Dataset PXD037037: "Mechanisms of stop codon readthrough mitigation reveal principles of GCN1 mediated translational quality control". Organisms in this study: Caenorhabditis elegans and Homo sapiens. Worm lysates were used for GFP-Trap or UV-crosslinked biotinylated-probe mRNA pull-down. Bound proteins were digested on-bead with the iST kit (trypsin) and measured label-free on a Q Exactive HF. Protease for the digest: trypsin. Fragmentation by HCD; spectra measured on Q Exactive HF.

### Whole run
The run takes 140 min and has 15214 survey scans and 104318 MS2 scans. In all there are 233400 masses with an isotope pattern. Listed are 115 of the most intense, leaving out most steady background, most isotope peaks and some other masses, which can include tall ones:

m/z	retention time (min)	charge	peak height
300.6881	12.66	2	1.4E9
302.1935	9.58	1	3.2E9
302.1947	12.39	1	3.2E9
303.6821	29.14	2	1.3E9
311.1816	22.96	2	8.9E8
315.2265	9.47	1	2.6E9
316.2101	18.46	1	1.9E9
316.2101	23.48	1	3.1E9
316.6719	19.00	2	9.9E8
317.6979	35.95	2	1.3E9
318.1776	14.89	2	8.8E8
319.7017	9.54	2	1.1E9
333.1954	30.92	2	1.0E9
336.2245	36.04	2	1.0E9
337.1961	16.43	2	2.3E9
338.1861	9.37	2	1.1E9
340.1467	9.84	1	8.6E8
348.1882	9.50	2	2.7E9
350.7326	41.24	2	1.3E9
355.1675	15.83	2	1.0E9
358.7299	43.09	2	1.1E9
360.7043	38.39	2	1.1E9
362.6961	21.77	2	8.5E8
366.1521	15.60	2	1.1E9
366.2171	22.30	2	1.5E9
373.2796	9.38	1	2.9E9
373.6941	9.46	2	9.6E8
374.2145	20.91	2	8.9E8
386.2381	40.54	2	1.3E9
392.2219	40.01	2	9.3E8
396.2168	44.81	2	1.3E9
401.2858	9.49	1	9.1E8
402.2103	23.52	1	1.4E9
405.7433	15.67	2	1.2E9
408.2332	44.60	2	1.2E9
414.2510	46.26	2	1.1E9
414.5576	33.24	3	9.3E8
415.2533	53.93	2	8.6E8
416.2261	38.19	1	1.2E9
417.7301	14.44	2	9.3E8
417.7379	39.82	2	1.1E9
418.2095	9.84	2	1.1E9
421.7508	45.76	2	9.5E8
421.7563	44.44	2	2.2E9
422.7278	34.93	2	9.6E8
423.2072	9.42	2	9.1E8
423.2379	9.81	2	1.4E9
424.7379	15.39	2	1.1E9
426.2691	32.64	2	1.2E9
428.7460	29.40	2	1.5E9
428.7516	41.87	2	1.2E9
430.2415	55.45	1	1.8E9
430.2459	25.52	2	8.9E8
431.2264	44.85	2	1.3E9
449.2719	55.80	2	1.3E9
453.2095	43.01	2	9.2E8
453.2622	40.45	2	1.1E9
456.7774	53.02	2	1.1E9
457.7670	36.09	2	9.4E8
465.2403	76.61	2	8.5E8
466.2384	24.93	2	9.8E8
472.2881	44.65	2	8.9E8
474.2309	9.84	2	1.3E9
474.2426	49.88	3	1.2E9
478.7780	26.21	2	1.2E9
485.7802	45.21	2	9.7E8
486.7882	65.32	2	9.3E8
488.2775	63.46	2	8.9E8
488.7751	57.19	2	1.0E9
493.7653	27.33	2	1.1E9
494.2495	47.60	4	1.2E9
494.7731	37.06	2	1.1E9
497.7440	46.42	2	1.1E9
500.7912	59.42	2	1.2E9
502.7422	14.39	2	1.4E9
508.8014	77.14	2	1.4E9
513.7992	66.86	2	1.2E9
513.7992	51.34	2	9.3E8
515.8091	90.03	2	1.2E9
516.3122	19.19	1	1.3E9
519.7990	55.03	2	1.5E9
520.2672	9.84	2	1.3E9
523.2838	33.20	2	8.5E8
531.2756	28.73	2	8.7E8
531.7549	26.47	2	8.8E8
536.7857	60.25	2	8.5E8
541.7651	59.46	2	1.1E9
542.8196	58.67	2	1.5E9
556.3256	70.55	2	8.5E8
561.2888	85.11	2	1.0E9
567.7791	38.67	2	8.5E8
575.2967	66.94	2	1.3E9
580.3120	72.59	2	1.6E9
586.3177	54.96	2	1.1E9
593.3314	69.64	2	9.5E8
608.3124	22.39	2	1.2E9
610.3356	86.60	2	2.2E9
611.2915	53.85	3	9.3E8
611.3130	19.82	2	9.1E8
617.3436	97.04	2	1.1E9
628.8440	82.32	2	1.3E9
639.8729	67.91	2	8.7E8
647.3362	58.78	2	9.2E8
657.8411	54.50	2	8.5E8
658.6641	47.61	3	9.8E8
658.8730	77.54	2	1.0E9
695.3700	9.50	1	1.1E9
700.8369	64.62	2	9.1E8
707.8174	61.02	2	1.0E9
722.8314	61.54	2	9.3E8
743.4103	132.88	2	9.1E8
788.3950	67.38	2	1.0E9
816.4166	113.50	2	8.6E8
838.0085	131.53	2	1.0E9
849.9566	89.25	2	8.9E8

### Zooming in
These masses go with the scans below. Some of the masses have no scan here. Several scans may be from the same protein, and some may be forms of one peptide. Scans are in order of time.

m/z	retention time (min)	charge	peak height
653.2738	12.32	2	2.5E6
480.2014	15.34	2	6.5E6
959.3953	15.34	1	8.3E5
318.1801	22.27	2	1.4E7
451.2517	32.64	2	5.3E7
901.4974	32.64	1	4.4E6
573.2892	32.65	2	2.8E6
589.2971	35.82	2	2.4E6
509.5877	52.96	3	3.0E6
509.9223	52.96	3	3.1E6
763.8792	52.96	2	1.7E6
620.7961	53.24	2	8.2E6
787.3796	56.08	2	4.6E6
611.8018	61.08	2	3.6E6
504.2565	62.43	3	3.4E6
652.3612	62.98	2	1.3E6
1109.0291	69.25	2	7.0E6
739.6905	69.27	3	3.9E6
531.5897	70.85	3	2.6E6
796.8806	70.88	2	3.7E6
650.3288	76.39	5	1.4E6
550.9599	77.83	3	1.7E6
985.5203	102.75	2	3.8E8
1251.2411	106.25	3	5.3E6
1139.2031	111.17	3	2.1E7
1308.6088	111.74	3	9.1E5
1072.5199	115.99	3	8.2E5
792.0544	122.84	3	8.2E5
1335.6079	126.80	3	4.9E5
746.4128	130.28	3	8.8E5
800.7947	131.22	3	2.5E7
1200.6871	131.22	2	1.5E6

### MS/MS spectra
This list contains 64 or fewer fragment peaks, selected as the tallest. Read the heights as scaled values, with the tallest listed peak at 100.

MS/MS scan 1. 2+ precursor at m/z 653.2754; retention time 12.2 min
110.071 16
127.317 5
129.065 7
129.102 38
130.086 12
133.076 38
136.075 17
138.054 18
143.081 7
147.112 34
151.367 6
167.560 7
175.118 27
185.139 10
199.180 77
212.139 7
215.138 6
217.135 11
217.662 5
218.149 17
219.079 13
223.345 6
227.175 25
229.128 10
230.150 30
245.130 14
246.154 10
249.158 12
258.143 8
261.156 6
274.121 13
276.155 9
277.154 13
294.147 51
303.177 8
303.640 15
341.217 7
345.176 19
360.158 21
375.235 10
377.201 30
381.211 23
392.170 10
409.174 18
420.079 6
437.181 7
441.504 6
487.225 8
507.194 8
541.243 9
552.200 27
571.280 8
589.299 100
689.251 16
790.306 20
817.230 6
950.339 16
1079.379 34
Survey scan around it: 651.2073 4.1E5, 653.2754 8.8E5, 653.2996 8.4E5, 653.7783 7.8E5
Explained peaks: y1 = 175.118, y3 = 392.170, y4 = 552.200, y6 = 790.306, y7 = 950.339, y8 = 1079.379, b2 = 227.175, a2 = 199.180, imm. H = 110.071
Peptide call: IIEC(+57.02)THC(+57.02)GC(+57.02)R [very strong]
Source protein: Protein BUD31 homolog (BUD31, P41223, Homo sapiens)

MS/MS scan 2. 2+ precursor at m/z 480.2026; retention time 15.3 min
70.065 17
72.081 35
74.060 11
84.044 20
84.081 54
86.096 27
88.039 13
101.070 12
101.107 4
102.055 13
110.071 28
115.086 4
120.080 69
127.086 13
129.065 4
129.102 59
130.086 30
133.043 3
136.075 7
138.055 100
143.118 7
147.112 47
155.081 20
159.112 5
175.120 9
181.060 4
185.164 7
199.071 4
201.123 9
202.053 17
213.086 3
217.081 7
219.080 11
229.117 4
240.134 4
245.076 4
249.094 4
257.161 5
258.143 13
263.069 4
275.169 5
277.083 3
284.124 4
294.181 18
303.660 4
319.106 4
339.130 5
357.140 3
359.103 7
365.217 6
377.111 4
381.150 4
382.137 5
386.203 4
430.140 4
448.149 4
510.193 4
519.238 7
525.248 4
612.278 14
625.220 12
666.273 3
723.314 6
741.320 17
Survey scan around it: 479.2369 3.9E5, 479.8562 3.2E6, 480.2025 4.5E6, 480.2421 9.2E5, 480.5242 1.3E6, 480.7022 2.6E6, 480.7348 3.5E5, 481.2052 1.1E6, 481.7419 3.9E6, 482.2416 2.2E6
Explained peaks: y1 = 147.112, y2 = 294.181, y3 = 365.217, y4 = 525.248, y5 = 612.278, y6 = 741.320, b2 = 219.080, y1-H2O = 129.102, y1-NH3 = 130.086, y6-H2O = 723.314, b2-CH4SO = 155.081, b3-CH4SO = 284.124, internal-SC(+57.02)A = 319.106, internal-ESC(+57.02)-H2O = 359.103, internal-ESC(+57.02) = 377.111, internal-ESC(+57.02)A = 448.149, imm. E-H2O = 84.044, imm. K-NH3 = 84.081, imm. K = 101.107, imm. E = 102.055, imm. F = 120.080, imm. C(cam) = 133.043
Peptide call: AM(+15.99)ESC(+57.02)AFK [very strong]
Source protein: Mitochondrial import inner membrane translocase subunit Tim22 (TIMM22, Q9Y584, Homo sapiens)
Further peaks fit a co-eluting peptide: DEHQDFM(+15.99)DEQK [z=3] - b2 = 245.076, y2 = 275.169, b3 = 382.137, b4 = 510.193, y4 = 519.238, b5 = 625.220, y5 = 666.273

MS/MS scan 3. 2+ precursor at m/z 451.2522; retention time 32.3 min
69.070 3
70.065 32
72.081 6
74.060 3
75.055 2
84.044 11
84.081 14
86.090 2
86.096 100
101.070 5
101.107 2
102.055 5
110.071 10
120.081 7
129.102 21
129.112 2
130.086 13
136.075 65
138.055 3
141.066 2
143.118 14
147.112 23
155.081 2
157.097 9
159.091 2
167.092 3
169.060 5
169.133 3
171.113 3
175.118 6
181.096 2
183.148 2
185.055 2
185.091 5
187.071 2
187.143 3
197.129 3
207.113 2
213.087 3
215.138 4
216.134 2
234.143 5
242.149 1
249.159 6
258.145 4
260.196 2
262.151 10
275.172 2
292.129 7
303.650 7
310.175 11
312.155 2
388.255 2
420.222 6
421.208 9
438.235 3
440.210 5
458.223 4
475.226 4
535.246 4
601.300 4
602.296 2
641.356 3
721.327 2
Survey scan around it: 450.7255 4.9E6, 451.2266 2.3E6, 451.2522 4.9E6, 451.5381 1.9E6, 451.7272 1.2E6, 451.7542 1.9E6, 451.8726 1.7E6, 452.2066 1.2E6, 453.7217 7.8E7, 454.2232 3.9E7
Explained peaks: y1 = 147.112, y2 = 275.172, y3 = 388.255, b2 = 185.091, y1-H2O = 129.102, y1-NH3 = 130.086, y2-NH3 = 258.145, a2 = 157.097, imm. P = 70.065, imm. T = 74.060, imm. Q-NH3 = 84.044, imm. K-NH3 = 84.081, imm. L/I = 86.096, imm. Q = 101.070, imm. K = 101.107
Peptide call: SPDTILQK [strong]
Source protein: Eukaryotic translation initiation factor 2 subunit 2 (EIF2S2, P20042, Homo sapiens)

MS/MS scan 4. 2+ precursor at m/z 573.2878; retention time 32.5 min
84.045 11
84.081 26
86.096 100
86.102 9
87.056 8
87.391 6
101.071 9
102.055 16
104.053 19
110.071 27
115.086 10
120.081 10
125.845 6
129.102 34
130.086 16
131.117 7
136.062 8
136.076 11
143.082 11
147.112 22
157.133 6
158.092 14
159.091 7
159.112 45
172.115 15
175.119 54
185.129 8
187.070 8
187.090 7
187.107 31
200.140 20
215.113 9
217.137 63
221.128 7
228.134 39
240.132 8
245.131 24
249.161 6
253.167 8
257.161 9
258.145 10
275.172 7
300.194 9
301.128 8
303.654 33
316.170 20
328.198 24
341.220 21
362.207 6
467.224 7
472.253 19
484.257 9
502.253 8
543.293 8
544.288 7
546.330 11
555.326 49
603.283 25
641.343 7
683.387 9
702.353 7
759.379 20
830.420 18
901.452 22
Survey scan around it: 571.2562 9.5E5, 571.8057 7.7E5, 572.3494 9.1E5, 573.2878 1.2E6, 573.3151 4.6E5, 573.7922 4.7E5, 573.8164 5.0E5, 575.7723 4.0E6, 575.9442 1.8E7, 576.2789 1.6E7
Explained peaks: y1 = 175.119, y6 = 603.283, y7 = 702.353, y8 = 759.379, y9 = 830.420, y10 = 901.452, b2 = 245.131, b3 = 316.170, b6 = 543.293, y1-NH3 = 158.092, a2 = 217.137, internal-AGV = 228.134, imm. E-H2O = 84.045, imm. L/I = 86.096, imm. Q = 101.071, imm. E = 102.055, imm. M = 104.053
Peptide call: MLAAGVGGQGER [very strong]
Source protein: Isoform 2 of Histone deacetylase complex subunit SAP18 (SAP18, O00422-2, Homo sapiens)

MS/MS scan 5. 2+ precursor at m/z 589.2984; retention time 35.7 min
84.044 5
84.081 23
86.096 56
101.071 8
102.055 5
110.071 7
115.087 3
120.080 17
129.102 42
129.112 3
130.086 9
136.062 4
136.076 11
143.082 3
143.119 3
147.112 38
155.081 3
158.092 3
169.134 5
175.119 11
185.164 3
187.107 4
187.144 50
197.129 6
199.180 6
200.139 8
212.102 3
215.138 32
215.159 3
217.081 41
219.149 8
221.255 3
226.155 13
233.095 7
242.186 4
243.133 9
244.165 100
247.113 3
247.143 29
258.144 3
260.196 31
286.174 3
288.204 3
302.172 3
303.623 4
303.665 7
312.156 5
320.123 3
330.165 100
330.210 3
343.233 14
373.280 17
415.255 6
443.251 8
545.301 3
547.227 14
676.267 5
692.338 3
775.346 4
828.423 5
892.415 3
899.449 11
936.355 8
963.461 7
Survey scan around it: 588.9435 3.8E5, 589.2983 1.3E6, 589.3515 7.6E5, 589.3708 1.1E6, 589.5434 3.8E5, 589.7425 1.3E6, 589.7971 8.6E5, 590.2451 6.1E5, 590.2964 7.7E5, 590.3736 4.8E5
Explained peaks: y1 = 175.119, y2 = 288.204, y4 = 545.301, y5 = 692.338, y7 = 892.415, y8 = 963.461, b2 = 215.138, b3 = 286.174, y1-NH3 = 158.092, y7-CH4SO = 828.423, b2-H2O = 197.129, a2 = 187.144, imm. E-H2O = 84.044, imm. L/I = 86.096, imm. Q = 101.071, imm. E = 102.055, imm. R = 129.112
Peptide call: TLAAEM(+15.99)QELR [very strong]
Source protein: Cell cycle and apoptosis regulator protein 2 (CCAR2, Q8N163, Homo sapiens)

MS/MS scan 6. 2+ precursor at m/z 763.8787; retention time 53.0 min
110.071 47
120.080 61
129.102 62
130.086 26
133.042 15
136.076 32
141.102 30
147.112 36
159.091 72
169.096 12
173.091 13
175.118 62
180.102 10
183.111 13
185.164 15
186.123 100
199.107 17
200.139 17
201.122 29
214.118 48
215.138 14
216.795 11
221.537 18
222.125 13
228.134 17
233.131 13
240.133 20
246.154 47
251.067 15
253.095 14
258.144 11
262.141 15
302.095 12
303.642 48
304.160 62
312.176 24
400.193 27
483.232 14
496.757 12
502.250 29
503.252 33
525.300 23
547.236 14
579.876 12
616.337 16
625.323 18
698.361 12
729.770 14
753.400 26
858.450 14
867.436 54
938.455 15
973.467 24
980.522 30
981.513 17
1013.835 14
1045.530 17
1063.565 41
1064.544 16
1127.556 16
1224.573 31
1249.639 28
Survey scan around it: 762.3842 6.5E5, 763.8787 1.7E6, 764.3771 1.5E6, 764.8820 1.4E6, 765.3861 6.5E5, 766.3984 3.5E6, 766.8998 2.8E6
Explained peaks: y1 = 175.118, y2 = 246.154, y4 = 503.252, y5 = 616.337, y6 = 753.400, y7 = 867.436, y8 = 980.522, y9 = 1127.556, b2 = 214.118, b3 = 400.193, b4 = 547.236, y9-CH4SO = 1063.565, y10-CH4SO = 1249.639, b4-CH4SO = 483.232, a2 = 186.123, imm. H = 110.071, imm. W = 159.091
Peptide call: NVWM(+15.99)INHLQEAR [very strong]
Source protein: Palmitoyltransferase ZDHHC17 (ZDHHC17, Q8IUH5, Homo sapiens)

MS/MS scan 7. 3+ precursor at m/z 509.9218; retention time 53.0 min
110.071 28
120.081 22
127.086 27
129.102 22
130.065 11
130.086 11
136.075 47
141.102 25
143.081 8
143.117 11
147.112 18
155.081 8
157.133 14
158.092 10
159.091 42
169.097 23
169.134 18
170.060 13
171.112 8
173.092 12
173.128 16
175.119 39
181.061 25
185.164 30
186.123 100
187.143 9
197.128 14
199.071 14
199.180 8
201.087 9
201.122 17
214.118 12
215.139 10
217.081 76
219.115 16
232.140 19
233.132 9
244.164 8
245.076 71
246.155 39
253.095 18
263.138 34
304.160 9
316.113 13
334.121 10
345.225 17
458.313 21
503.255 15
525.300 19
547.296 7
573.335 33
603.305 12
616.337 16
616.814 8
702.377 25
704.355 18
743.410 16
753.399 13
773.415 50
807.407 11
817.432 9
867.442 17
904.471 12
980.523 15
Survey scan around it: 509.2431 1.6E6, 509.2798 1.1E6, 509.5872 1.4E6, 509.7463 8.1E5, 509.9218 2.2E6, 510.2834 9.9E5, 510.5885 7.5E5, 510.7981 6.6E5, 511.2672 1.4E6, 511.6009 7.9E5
Explained peaks: y1 = 175.119, y2 = 246.155, y4 = 503.255, y5 = 616.337, y6 = 753.399, y7 = 867.442, y8 = 980.523, b2 = 214.118, y1-NH3 = 158.092, a2 = 186.123, imm. H = 110.071, imm. W = 159.091
Peptide call: NVWM(+15.99)INHLQEAR with an M+1 precursor [strong] or NVW(+15.99)MINHLQEAR with an M+1 precursor [very weak]
Source protein: Palmitoyltransferase ZDHHC17 (ZDHHC17, Q8IUH5, Homo sapiens)

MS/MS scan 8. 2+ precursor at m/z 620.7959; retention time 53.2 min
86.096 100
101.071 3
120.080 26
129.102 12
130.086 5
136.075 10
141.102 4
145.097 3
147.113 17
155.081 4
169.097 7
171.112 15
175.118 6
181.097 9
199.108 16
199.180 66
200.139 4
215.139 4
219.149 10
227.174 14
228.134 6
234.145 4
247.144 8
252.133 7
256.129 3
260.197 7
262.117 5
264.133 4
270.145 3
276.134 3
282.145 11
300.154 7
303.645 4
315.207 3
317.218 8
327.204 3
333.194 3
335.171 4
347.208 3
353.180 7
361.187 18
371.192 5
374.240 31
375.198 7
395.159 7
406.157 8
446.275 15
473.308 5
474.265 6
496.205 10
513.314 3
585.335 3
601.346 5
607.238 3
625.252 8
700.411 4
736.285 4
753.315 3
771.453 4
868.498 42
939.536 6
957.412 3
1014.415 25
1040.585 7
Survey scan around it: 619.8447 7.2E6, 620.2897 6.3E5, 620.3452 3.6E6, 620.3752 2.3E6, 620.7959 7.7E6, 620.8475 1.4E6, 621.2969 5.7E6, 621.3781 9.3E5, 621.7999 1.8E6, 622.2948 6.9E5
Explained peaks: none
Peptide call: unidentified

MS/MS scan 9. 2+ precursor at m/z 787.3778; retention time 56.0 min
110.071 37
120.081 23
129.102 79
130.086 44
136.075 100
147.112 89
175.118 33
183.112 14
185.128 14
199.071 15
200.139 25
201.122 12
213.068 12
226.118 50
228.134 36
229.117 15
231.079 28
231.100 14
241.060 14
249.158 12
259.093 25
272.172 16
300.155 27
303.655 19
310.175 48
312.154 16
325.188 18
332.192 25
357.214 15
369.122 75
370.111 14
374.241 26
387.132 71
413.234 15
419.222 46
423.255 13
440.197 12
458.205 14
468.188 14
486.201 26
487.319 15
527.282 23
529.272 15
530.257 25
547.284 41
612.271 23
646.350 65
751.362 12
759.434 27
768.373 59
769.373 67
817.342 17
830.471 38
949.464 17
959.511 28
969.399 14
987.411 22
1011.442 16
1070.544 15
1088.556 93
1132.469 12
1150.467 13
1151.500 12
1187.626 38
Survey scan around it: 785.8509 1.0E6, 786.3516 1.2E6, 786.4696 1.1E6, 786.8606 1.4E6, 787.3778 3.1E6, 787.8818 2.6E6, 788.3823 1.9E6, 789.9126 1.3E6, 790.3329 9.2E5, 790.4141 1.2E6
Explained peaks: y1 = 147.112, y3 = 332.192, y4 = 419.222, y5 = 547.284, y6 = 646.350, y7 = 759.434, y8 = 830.471, y9 = 959.511, y10 = 1088.556, y11 = 1187.626, b3 = 387.132, b4 = 486.201, y1-H2O = 129.102, y1-NH3 = 130.086, y5-H2O = 529.272, y5-NH3 = 530.257, y10-H2O = 1070.544, b3-H2O = 369.122, b4-H2O = 468.188, a4 = 458.205, internal-AI = 185.128, internal-VQ-CO = 200.139, internal-Q(+0.98)V-CO = 201.122, internal-VQ = 228.134, internal-Q(+0.98)V = 229.117, internal-EE = 259.093
Peptide call: C(+57.02)PQ(+0.98)VEEAIVQSGQK [strong]
Source protein: Guanine nucleotide-binding protein-like 3 (GNL3, Q9BVP2, Homo sapiens)

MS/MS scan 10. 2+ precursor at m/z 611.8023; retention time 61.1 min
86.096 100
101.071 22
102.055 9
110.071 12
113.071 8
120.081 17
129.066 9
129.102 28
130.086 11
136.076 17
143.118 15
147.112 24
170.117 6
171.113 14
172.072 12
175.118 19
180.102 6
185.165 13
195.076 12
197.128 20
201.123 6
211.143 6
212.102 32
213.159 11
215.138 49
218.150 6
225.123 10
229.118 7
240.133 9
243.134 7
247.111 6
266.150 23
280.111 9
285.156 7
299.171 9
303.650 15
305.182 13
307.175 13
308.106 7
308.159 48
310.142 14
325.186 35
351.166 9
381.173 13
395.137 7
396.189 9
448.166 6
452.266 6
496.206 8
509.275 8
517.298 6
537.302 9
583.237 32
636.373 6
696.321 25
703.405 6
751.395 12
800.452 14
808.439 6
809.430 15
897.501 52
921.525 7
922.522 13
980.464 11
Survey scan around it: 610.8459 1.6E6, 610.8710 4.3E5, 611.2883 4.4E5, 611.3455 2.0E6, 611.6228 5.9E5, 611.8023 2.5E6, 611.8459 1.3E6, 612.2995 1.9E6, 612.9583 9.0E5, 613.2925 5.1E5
Explained peaks: y1 = 147.112, y2 = 310.142, y4 = 496.206, y5 = 583.237, y6 = 696.321, y9 = 980.464, b2 = 243.134, y1-H2O = 129.102, y1-NH3 = 130.086, b2-H2O = 225.123, b4-H2O = 396.189, b5-H2O = 509.275, a1 = 102.055, a2 = 215.138, internal-IGN = 285.156, imm. L/I = 86.096
Peptide call: EIGNIISDAM(+31.99)K [strong]
Source protein: 60 kDa heat shock protein, mitochondrial (HSPD1, P10809, Homo sapiens)

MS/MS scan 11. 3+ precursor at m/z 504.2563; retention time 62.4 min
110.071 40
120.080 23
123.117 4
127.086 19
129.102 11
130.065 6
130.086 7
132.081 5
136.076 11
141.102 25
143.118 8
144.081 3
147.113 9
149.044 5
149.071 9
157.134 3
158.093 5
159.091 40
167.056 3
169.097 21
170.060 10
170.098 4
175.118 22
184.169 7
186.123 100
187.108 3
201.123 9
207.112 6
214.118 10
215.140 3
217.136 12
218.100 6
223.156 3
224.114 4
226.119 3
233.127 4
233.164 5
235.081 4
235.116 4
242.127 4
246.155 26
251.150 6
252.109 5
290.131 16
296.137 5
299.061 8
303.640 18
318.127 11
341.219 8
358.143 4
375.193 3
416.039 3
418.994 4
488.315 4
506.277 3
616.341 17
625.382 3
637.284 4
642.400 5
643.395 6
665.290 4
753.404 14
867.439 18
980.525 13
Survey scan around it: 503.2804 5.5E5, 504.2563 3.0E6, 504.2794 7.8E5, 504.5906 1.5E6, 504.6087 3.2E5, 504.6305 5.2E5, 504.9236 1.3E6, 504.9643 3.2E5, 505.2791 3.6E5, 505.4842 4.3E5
Compared with scan 6, this peptide measures about 16.00 Da lighter. Recurring here: scan 6's b2, y1, y2, y5, y6, y7 and y8.
Explained peaks: y1 = 175.118, y2 = 246.155, y5 = 616.341, y6 = 753.404, y7 = 867.439, y8 = 980.525, b2 = 214.118, y1-NH3 = 158.093, a2 = 186.123, internal-HL-CO = 223.156, internal-NH-CO = 224.114, internal-HL = 251.150, internal-NH = 252.109, internal-WM-CO = 290.131, internal-WM = 318.127, imm. H = 110.071, imm. W = 159.091
Peptide call: NVWMINHLQEAR [very strong]
Source protein: Palmitoyltransferase ZDHHC17 (ZDHHC17, Q8IUH5, Homo sapiens)

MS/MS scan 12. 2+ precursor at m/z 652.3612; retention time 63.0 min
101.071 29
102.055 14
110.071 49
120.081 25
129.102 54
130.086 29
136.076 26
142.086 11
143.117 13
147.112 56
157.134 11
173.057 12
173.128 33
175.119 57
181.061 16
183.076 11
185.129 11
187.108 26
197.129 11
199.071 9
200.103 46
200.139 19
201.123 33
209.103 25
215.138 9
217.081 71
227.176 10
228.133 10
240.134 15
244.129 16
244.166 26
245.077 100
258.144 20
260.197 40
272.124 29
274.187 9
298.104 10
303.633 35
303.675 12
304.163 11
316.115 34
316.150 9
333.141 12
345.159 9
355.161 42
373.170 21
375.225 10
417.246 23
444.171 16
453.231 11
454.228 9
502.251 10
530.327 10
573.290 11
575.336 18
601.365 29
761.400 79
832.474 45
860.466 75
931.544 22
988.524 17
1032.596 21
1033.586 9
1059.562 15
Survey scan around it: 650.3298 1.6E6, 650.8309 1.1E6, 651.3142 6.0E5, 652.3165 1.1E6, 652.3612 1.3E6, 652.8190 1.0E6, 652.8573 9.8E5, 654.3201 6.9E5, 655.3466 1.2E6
Explained peaks: y1 = 147.112, y2 = 260.197, y3 = 375.225, y5 = 575.336, y7 = 832.474, y8 = 931.544, y9 = 1032.596, b2 = 173.057, b3 = 272.124, b4 = 373.170, y1-H2O = 129.102, y1-NH3 = 130.086, b4-H2O = 355.161, b5-H2O = 454.228, a3 = 244.129, internal-GVT-H2O = 240.134, internal-GVT = 258.144, internal-SID = 316.150, internal-K(+58.01)SID = 502.251
Peptide call: DGVTVAK(+58.01)SIDLK [moderate]
Source protein: 60 kDa heat shock protein, mitochondrial (HSPD1, P10809, Homo sapiens) (or a close relative), if the peptide is right

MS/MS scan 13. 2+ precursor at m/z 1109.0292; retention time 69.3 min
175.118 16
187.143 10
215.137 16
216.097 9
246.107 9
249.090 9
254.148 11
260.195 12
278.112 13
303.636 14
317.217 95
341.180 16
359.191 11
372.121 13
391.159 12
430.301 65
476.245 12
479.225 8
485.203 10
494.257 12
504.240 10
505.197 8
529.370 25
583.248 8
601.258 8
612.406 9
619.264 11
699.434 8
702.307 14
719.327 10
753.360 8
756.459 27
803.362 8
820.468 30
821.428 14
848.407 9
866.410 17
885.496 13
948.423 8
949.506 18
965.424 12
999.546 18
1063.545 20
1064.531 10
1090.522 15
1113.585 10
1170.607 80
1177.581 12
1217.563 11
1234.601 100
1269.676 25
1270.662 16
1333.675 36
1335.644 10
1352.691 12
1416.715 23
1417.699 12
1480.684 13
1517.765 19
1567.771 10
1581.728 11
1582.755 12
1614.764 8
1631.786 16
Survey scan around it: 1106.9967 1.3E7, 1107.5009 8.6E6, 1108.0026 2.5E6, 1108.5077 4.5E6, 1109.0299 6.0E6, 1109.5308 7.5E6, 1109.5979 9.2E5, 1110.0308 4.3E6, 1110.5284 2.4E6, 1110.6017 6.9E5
Explained peaks: y2 = 260.195, y3 = 317.217, y4 = 430.301, y5 = 529.370, y8 = 820.468, y9 = 949.506, y10 = 1063.545, y11 = 1177.581, y12 = 1234.601, y13 = 1333.675, y16++ = 848.407, b2 = 215.137, b4 = 359.191, y6-CH4SO = 612.406, y7-CH4SO = 699.434, y8-CH4SO = 756.459, y9-CH4SO = 885.496, y10-CH4SO = 999.546, y11-CH4SO = 1113.585, y12-CH4SO = 1170.607, y12-NH3 = 1217.563, y13-CH4SO = 1269.676, y14-CH4SO = 1416.715, y15-CH4SO = 1517.765, b3-H2O = 254.148, b4-H2O = 341.180, b5-H2O = 504.240, b6-NH3 = 619.264, b7-H2O = 719.327, b9-H2O = 965.424, a2 = 187.143, internal-NT = 216.097, internal-TGS = 246.107, internal-TM(+15.99) = 249.090, internal-YN = 278.112
Peptide call: LTGSYNTM(+15.99)VGNNEGSM(+15.99)VLGLK [very strong]
Source protein: Sorting and assembly machinery component 50 homolog (SAMM50, Q9Y512, Homo sapiens)

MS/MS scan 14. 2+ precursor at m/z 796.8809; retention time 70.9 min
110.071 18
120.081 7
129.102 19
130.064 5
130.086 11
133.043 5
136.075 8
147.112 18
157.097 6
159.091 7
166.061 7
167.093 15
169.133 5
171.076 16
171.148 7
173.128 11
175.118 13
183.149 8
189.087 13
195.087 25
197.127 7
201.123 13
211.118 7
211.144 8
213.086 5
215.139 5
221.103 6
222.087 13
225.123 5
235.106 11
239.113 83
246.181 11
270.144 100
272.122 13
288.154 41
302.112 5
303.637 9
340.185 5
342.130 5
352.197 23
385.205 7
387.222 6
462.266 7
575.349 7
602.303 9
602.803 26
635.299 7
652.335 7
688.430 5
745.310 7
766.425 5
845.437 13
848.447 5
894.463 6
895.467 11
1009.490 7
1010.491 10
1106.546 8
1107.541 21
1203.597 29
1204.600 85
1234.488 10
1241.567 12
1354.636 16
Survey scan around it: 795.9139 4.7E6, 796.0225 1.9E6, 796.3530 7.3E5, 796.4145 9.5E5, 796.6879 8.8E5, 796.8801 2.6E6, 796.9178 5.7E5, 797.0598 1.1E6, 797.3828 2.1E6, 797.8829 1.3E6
Explained peaks: y1 = 147.112, y2 = 246.181, y7 = 848.447, y10 = 1241.567, y11 = 1354.636, b2 = 239.113, b3 = 352.197, b6 = 745.310, b10 = 1234.488, y1-H2O = 129.102, y1-NH3 = 130.086, b2-H2O = 221.103, a2 = 211.118, imm. H = 110.071, imm. Y = 136.075, imm. W = 159.091
Peptide call: THIDDYSTWDIVK [very strong]
Source protein: Palmitoyltransferase ZDHHC17 (ZDHHC17, Q8IUH5, Homo sapiens)

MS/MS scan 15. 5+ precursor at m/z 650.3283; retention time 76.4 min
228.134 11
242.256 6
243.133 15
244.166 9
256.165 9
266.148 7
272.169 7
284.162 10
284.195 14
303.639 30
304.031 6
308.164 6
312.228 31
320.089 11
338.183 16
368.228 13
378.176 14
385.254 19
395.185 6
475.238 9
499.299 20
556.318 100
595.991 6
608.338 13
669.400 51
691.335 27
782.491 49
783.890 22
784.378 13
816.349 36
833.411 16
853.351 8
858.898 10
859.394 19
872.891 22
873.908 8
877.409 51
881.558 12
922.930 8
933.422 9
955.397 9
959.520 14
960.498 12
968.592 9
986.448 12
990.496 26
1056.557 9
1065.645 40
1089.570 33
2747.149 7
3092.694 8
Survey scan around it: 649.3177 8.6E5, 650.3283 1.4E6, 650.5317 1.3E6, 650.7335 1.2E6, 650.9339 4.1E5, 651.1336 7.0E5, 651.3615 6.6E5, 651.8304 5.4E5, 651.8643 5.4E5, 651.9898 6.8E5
Explained peaks: y3 = 385.254, y4 = 499.299, y5 = 556.318, y6 = 669.400, y7 = 782.491, y8 = 881.558, y9 = 968.592, y10 = 1065.645, y20++ = 1089.570, b3 = 338.183, b4 = 475.238, b8 = 933.422, b14++ = 816.349, b15++ = 872.891, b17++ = 986.448, y3-NH3 = 368.228, internal-VQ = 228.134, internal-PSV-H2O = 266.148, internal-PSV = 284.162, internal-LIG = 284.195, internal-PNPSVL = 608.338
Peptide call: SLHHTQNDHFQNDGIVQPNPSVLIGNPIR [very strong]
Source protein: Probable helicase with zinc finger domain (HELZ, P42694, Homo sapiens)

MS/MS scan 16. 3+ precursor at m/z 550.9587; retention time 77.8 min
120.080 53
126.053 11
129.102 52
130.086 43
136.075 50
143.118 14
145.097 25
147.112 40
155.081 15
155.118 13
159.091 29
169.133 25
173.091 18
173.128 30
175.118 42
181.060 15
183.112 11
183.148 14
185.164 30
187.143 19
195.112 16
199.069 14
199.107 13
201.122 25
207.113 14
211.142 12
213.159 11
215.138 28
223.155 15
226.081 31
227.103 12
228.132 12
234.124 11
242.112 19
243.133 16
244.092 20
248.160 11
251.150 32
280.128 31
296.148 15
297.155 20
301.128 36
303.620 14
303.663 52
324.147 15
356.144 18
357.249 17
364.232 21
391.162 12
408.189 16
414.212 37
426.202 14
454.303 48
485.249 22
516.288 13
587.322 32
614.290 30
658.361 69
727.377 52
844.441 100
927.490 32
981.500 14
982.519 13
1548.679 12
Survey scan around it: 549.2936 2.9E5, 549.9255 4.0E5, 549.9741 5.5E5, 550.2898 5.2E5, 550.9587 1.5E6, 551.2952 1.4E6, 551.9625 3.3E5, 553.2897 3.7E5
Explained peaks: y1 = 175.118, y4 = 516.288, y5 = 587.322, y6 = 658.361, y7 = 844.441, y8 = 981.500, b2 = 244.092, y7-NH3++ = 414.212, b2-H2O = 226.081, b4-H2O = 426.202, internal-LLH = 364.232, imm. W = 159.091
Peptide call: ENVTLLHWAAINNR [very strong]
Source protein: Palmitoyltransferase ZDHHC17 (ZDHHC17, Q8IUH5, Homo sapiens)
Further peaks fit a co-eluting peptide: ATSILEFYR [z=2] - b2 = 173.091, y3 = 485.249, y4 = 614.290, y5 = 727.377, y7 = 927.490

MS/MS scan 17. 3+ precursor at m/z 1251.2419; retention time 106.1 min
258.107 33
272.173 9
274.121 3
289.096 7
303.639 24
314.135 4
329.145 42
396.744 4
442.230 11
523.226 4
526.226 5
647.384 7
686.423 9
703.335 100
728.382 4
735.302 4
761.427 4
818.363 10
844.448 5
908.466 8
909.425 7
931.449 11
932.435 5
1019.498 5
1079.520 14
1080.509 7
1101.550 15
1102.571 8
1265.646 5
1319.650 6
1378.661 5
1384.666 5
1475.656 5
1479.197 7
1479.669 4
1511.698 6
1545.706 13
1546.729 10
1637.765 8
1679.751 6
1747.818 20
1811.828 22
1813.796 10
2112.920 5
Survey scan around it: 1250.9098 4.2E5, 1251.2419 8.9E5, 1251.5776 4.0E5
Explained peaks: y7 = 703.335, y8 = 818.363, y9 = 931.449, y11 = 1101.550, y15 = 1545.706, y20 = 2112.920, b3 = 258.107, b4 = 329.145, b5 = 442.230, b16 = 1637.765, internal-IC(+57.02) = 274.121, internal-C(+57.02)Q = 289.096, internal-SPE = 314.135
Peptide call: DAAAIC(+57.02)QPSAGVHIVM(+15.99)PGYYSPESMGLLDPATSDGR with an M+2 precursor [moderate]
Source protein: Glycerol-3-phosphate dehydrogenase, mitochondrial (GPD2, P43304, Homo sapiens), if the peptide is right

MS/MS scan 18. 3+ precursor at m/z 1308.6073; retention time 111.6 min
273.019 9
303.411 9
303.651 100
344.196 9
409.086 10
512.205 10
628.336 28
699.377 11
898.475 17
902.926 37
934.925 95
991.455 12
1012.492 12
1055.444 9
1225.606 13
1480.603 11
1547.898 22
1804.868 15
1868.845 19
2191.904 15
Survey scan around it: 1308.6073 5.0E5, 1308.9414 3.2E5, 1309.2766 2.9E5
Explained peaks: y5 = 628.336, y6 = 699.377, y8 = 898.475, y17 = 1868.845, y17++ = 934.925, y18++ = 991.455, b10 = 1012.492, b12 = 1225.606, y17-CH4SO++ = 902.926, internal-PFV = 344.196
Peptide call: VEEADGGLQINVDEEPFVLPPAGEM(+15.99)EQDAQAPDLQR with an M+1 precursor [weak] or VEEADGGLQIN(+0.98)VDEEPFVLPPAGEM(+15.99)EQDAQAPDLQR [very weak]
Source protein: 28S rRNA (cytosine(4447)-C(5))-methyltransferase (NOP2, P46087, Homo sapiens), if the peptide is right

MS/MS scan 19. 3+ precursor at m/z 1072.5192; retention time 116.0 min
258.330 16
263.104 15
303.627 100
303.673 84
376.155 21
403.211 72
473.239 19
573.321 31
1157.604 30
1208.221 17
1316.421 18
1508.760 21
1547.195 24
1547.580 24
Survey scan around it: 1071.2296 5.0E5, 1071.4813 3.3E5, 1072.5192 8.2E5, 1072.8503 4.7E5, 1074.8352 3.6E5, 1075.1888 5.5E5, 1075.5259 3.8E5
Explained peaks: y3 = 403.211, y5 = 573.321, y11 = 1157.604, b3 = 376.155
Peptide call: DM(+15.99)LASPSTSGQLSQFGASLYGQQSALGLPMR with an M+1 precursor [weak]
Source protein: CCR4-NOT transcription complex subunit 2 (CNOT2, Q9NZN8, Homo sapiens), if the peptide is right

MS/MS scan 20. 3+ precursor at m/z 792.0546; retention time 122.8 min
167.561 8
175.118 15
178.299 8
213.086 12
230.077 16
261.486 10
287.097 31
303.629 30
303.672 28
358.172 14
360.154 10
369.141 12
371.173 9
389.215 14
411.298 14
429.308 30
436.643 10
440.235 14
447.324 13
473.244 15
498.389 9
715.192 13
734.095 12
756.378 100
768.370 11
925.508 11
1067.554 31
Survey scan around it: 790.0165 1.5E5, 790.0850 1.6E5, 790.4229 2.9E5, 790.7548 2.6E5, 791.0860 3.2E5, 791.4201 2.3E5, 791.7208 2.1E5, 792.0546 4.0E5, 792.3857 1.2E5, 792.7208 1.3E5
Explained peaks: y1 = 175.118, y4 = 473.244, y6 = 756.378, y9 = 1067.554, b2 = 230.077, b3 = 287.097, b4-NH3 = 369.141, internal-PD = 213.086, internal-FPD = 360.154, internal-PWS = 371.173
Peptide call: DNGVLFPDISM(+15.99)TPTIPWSPNR with an M+1 precursor [strong]
Source protein: Probable helicase with zinc finger domain (HELZ, P42694, Homo sapiens)

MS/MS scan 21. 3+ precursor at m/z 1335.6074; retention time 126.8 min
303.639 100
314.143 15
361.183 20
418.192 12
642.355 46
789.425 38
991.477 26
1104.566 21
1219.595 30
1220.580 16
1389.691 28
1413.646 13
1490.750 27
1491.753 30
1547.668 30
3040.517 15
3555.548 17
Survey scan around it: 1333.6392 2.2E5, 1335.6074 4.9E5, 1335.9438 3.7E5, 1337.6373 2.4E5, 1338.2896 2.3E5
Explained peaks: y3 = 361.183, y6 = 642.355, y7 = 789.425, y9 = 991.477, y10 = 1104.566, y11 = 1219.595, y13 = 1389.691, y14 = 1490.750, b3 = 314.143, y14 iso1 = 1491.753
Peptide call: NQAFGM(+15.99)NNSLSSNIFNGTDGSENVTGLDLSDFPALADR [weak]
Source protein: CCR4-NOT transcription complex subunit 2 (CNOT2, Q9NZN8, Homo sapiens), if the peptide is right

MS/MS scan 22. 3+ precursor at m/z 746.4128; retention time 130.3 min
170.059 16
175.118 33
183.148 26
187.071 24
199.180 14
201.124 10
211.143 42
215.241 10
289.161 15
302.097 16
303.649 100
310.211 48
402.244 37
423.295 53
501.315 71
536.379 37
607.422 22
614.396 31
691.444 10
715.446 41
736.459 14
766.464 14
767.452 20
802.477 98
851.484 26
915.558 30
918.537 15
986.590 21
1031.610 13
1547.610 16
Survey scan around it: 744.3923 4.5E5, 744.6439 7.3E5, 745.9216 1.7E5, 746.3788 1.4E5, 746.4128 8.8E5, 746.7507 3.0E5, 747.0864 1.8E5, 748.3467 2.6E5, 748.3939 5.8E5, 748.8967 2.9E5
Explained peaks: y1 = 175.118, y2 = 289.161, y3 = 402.244, y4 = 501.315, y5 = 614.396, y6 = 715.446, y7 = 802.477, y8 = 915.558, y9 = 986.590, b2 = 211.143, b3 = 310.211, b4 = 423.295, b5 = 536.379, b6 = 607.422, b7 = 736.459, b8 = 851.484, a2 = 183.148, internal-GE = 187.071, internal-LS = 201.124, internal-DGE = 302.097
Peptide call: PLVIIAEDVDGEALSTLVLNR [very strong]
Source protein: 60 kDa heat shock protein, mitochondrial (HSPD1, P10809, Homo sapiens)

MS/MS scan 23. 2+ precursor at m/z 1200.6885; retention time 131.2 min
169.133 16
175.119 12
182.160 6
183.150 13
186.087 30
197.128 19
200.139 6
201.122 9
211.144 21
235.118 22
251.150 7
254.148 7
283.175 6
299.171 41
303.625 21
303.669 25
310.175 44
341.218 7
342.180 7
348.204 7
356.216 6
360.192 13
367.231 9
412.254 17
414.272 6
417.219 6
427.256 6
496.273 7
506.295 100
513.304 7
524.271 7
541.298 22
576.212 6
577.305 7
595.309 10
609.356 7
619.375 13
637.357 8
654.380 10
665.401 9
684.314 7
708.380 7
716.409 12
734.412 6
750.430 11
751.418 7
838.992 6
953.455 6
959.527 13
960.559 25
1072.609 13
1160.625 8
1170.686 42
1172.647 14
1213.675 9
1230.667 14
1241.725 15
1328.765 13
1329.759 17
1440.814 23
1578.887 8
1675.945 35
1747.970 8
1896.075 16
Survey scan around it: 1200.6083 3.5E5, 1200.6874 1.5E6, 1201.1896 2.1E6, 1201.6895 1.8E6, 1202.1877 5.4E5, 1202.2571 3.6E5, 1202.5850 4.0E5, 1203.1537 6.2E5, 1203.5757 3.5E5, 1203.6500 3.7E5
Explained peaks: y2 = 310.175, y4 = 506.295, y5 = 619.375, y6 = 750.430, y8 = 960.559, y10 = 1170.686, y11 = 1241.725, y12 = 1328.765, y14 = 1578.887, y15 = 1675.945, b2 = 186.087, b3 = 299.171, b4 = 412.254, b5 = 541.298, b6 = 654.380, b9 = 959.527, b10 = 1072.609, b12 = 1230.667, b14 = 1440.814, b5-NH3 = 524.271, b6-NH3 = 637.357, b7-NH3 = 708.380, b12-NH3 = 1213.675, a5 = 513.304, internal-PV-CO = 169.133, internal-PL-CO = 183.150, internal-PV = 197.128, internal-LS = 201.122, internal-PL = 211.144, internal-PH = 235.118, internal-HL = 251.150, internal-NLL = 341.218, internal-PIM = 342.180, internal-PHL = 348.204, internal-LLE = 356.216, internal-PVY = 360.192, internal-LEIA = 427.256, internal-PLPIML = 665.401, y12 iso1 = 1329.759
Peptide call: ANLLEIAPHLSAPLPIMLPVYK [very strong]
Source protein: Glycerol-3-phosphate dehydrogenase, mitochondrial (GPD2, P43304, Homo sapiens)

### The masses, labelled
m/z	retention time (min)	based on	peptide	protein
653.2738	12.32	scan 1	IIEC(+57.02)THC(+57.02)GC(+57.02)R	BUD31
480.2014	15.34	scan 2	AM(+15.99)ESC(+57.02)AFK	TIMM22
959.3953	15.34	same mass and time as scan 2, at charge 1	AM(+15.99)ESC(+57.02)AFK	TIMM22
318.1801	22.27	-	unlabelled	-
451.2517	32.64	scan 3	SPDTILQK	EIF2S2
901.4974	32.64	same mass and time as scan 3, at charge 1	SPDTILQK	EIF2S2
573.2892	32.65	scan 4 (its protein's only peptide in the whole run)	MLAAGVGGQGER	SAP18 (rests on one peptide)
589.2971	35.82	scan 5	TLAAEM(+15.99)QELR	CCAR2
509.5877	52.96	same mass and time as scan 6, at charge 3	NVWM(+15.99)INHLQEAR	ZDHHC17
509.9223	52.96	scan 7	NVWM(+15.99)INHLQEAR with an M+1 precursor (site uncertain)	ZDHHC17
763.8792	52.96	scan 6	NVWM(+15.99)INHLQEAR	ZDHHC17
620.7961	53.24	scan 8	unlabelled	-
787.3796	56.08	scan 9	C(+57.02)PQ(+0.98)VEEAIVQSGQK	GNL3
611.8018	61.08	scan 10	EIGNIISDAM(+31.99)K	HSPD1
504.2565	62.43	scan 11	NVWMINHLQEAR	ZDHHC17
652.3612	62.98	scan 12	DGVTVAK(+58.01)SIDLK (uncertain)	HSPD1 (or a close relative), if the peptide is right
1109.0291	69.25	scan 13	LTGSYNTM(+15.99)VGNNEGSM(+15.99)VLGLK	SAMM50
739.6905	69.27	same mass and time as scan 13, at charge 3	LTGSYNTM(+15.99)VGNNEGSM(+15.99)VLGLK	SAMM50
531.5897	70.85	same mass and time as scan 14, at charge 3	THIDDYSTWDIVK	ZDHHC17
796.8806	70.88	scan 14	THIDDYSTWDIVK	ZDHHC17
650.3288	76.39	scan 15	SLHHTQNDHFQNDGIVQPNPSVLIGNPIR	HELZ
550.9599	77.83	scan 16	ENVTLLHWAAINNR	ZDHHC17
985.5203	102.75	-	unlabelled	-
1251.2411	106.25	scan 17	DAAAIC(+57.02)QPSAGVHIVM(+15.99)PGYYSPESMGLLDPATSDGR with an M+2 precursor (uncertain)	GPD2, if the peptide is right
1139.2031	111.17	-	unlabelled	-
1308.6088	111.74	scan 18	VEEADGGLQINVDEEPFVLPPAGEM(+15.99)EQDAQAPDLQR with an M+1 precursor (uncertain)	NOP2, if the peptide is right
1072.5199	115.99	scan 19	DM(+15.99)LASPSTSGQLSQFGASLYGQQSALGLPMR with an M+1 precursor (uncertain)	CNOT2, if the peptide is right
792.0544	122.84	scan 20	DNGVLFPDISM(+15.99)TPTIPWSPNR with an M+1 precursor	HELZ
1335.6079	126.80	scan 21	NQAFGM(+15.99)NNSLSSNIFNGTDGSENVTGLDLSDFPALADR (uncertain)	CNOT2, if the peptide is right
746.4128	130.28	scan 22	PLVIIAEDVDGEALSTLVLNR	HSPD1
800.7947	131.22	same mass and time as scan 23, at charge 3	ANLLEIAPHLSAPLPIMLPVYK	GPD2
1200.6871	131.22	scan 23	ANLLEIAPHLSAPLPIMLPVYK	GPD2

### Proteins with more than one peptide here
- Scans 6, 7, 11, 14 and 16: 3 peptides of Palmitoyltransferase ZDHHC17 (ZDHHC17, Q8IUH5, Homo sapiens). These scans cover residues 51-63, 89-102 and 270-281 of its 632 residues.
- Scans 10 and 22: 2 peptides of 60 kDa heat shock protein, mitochondrial (HSPD1, P10809, Homo sapiens). These scans cover residues 181-191 and 270-290 of its 573 residues. Scan 12 may belong here too.
- Scans 15 and 20: 2 peptides of Probable helicase with zinc finger domain (HELZ, P42694, Homo sapiens). These scans cover residues 612-632 and 1132-1160 of its 1942 residues.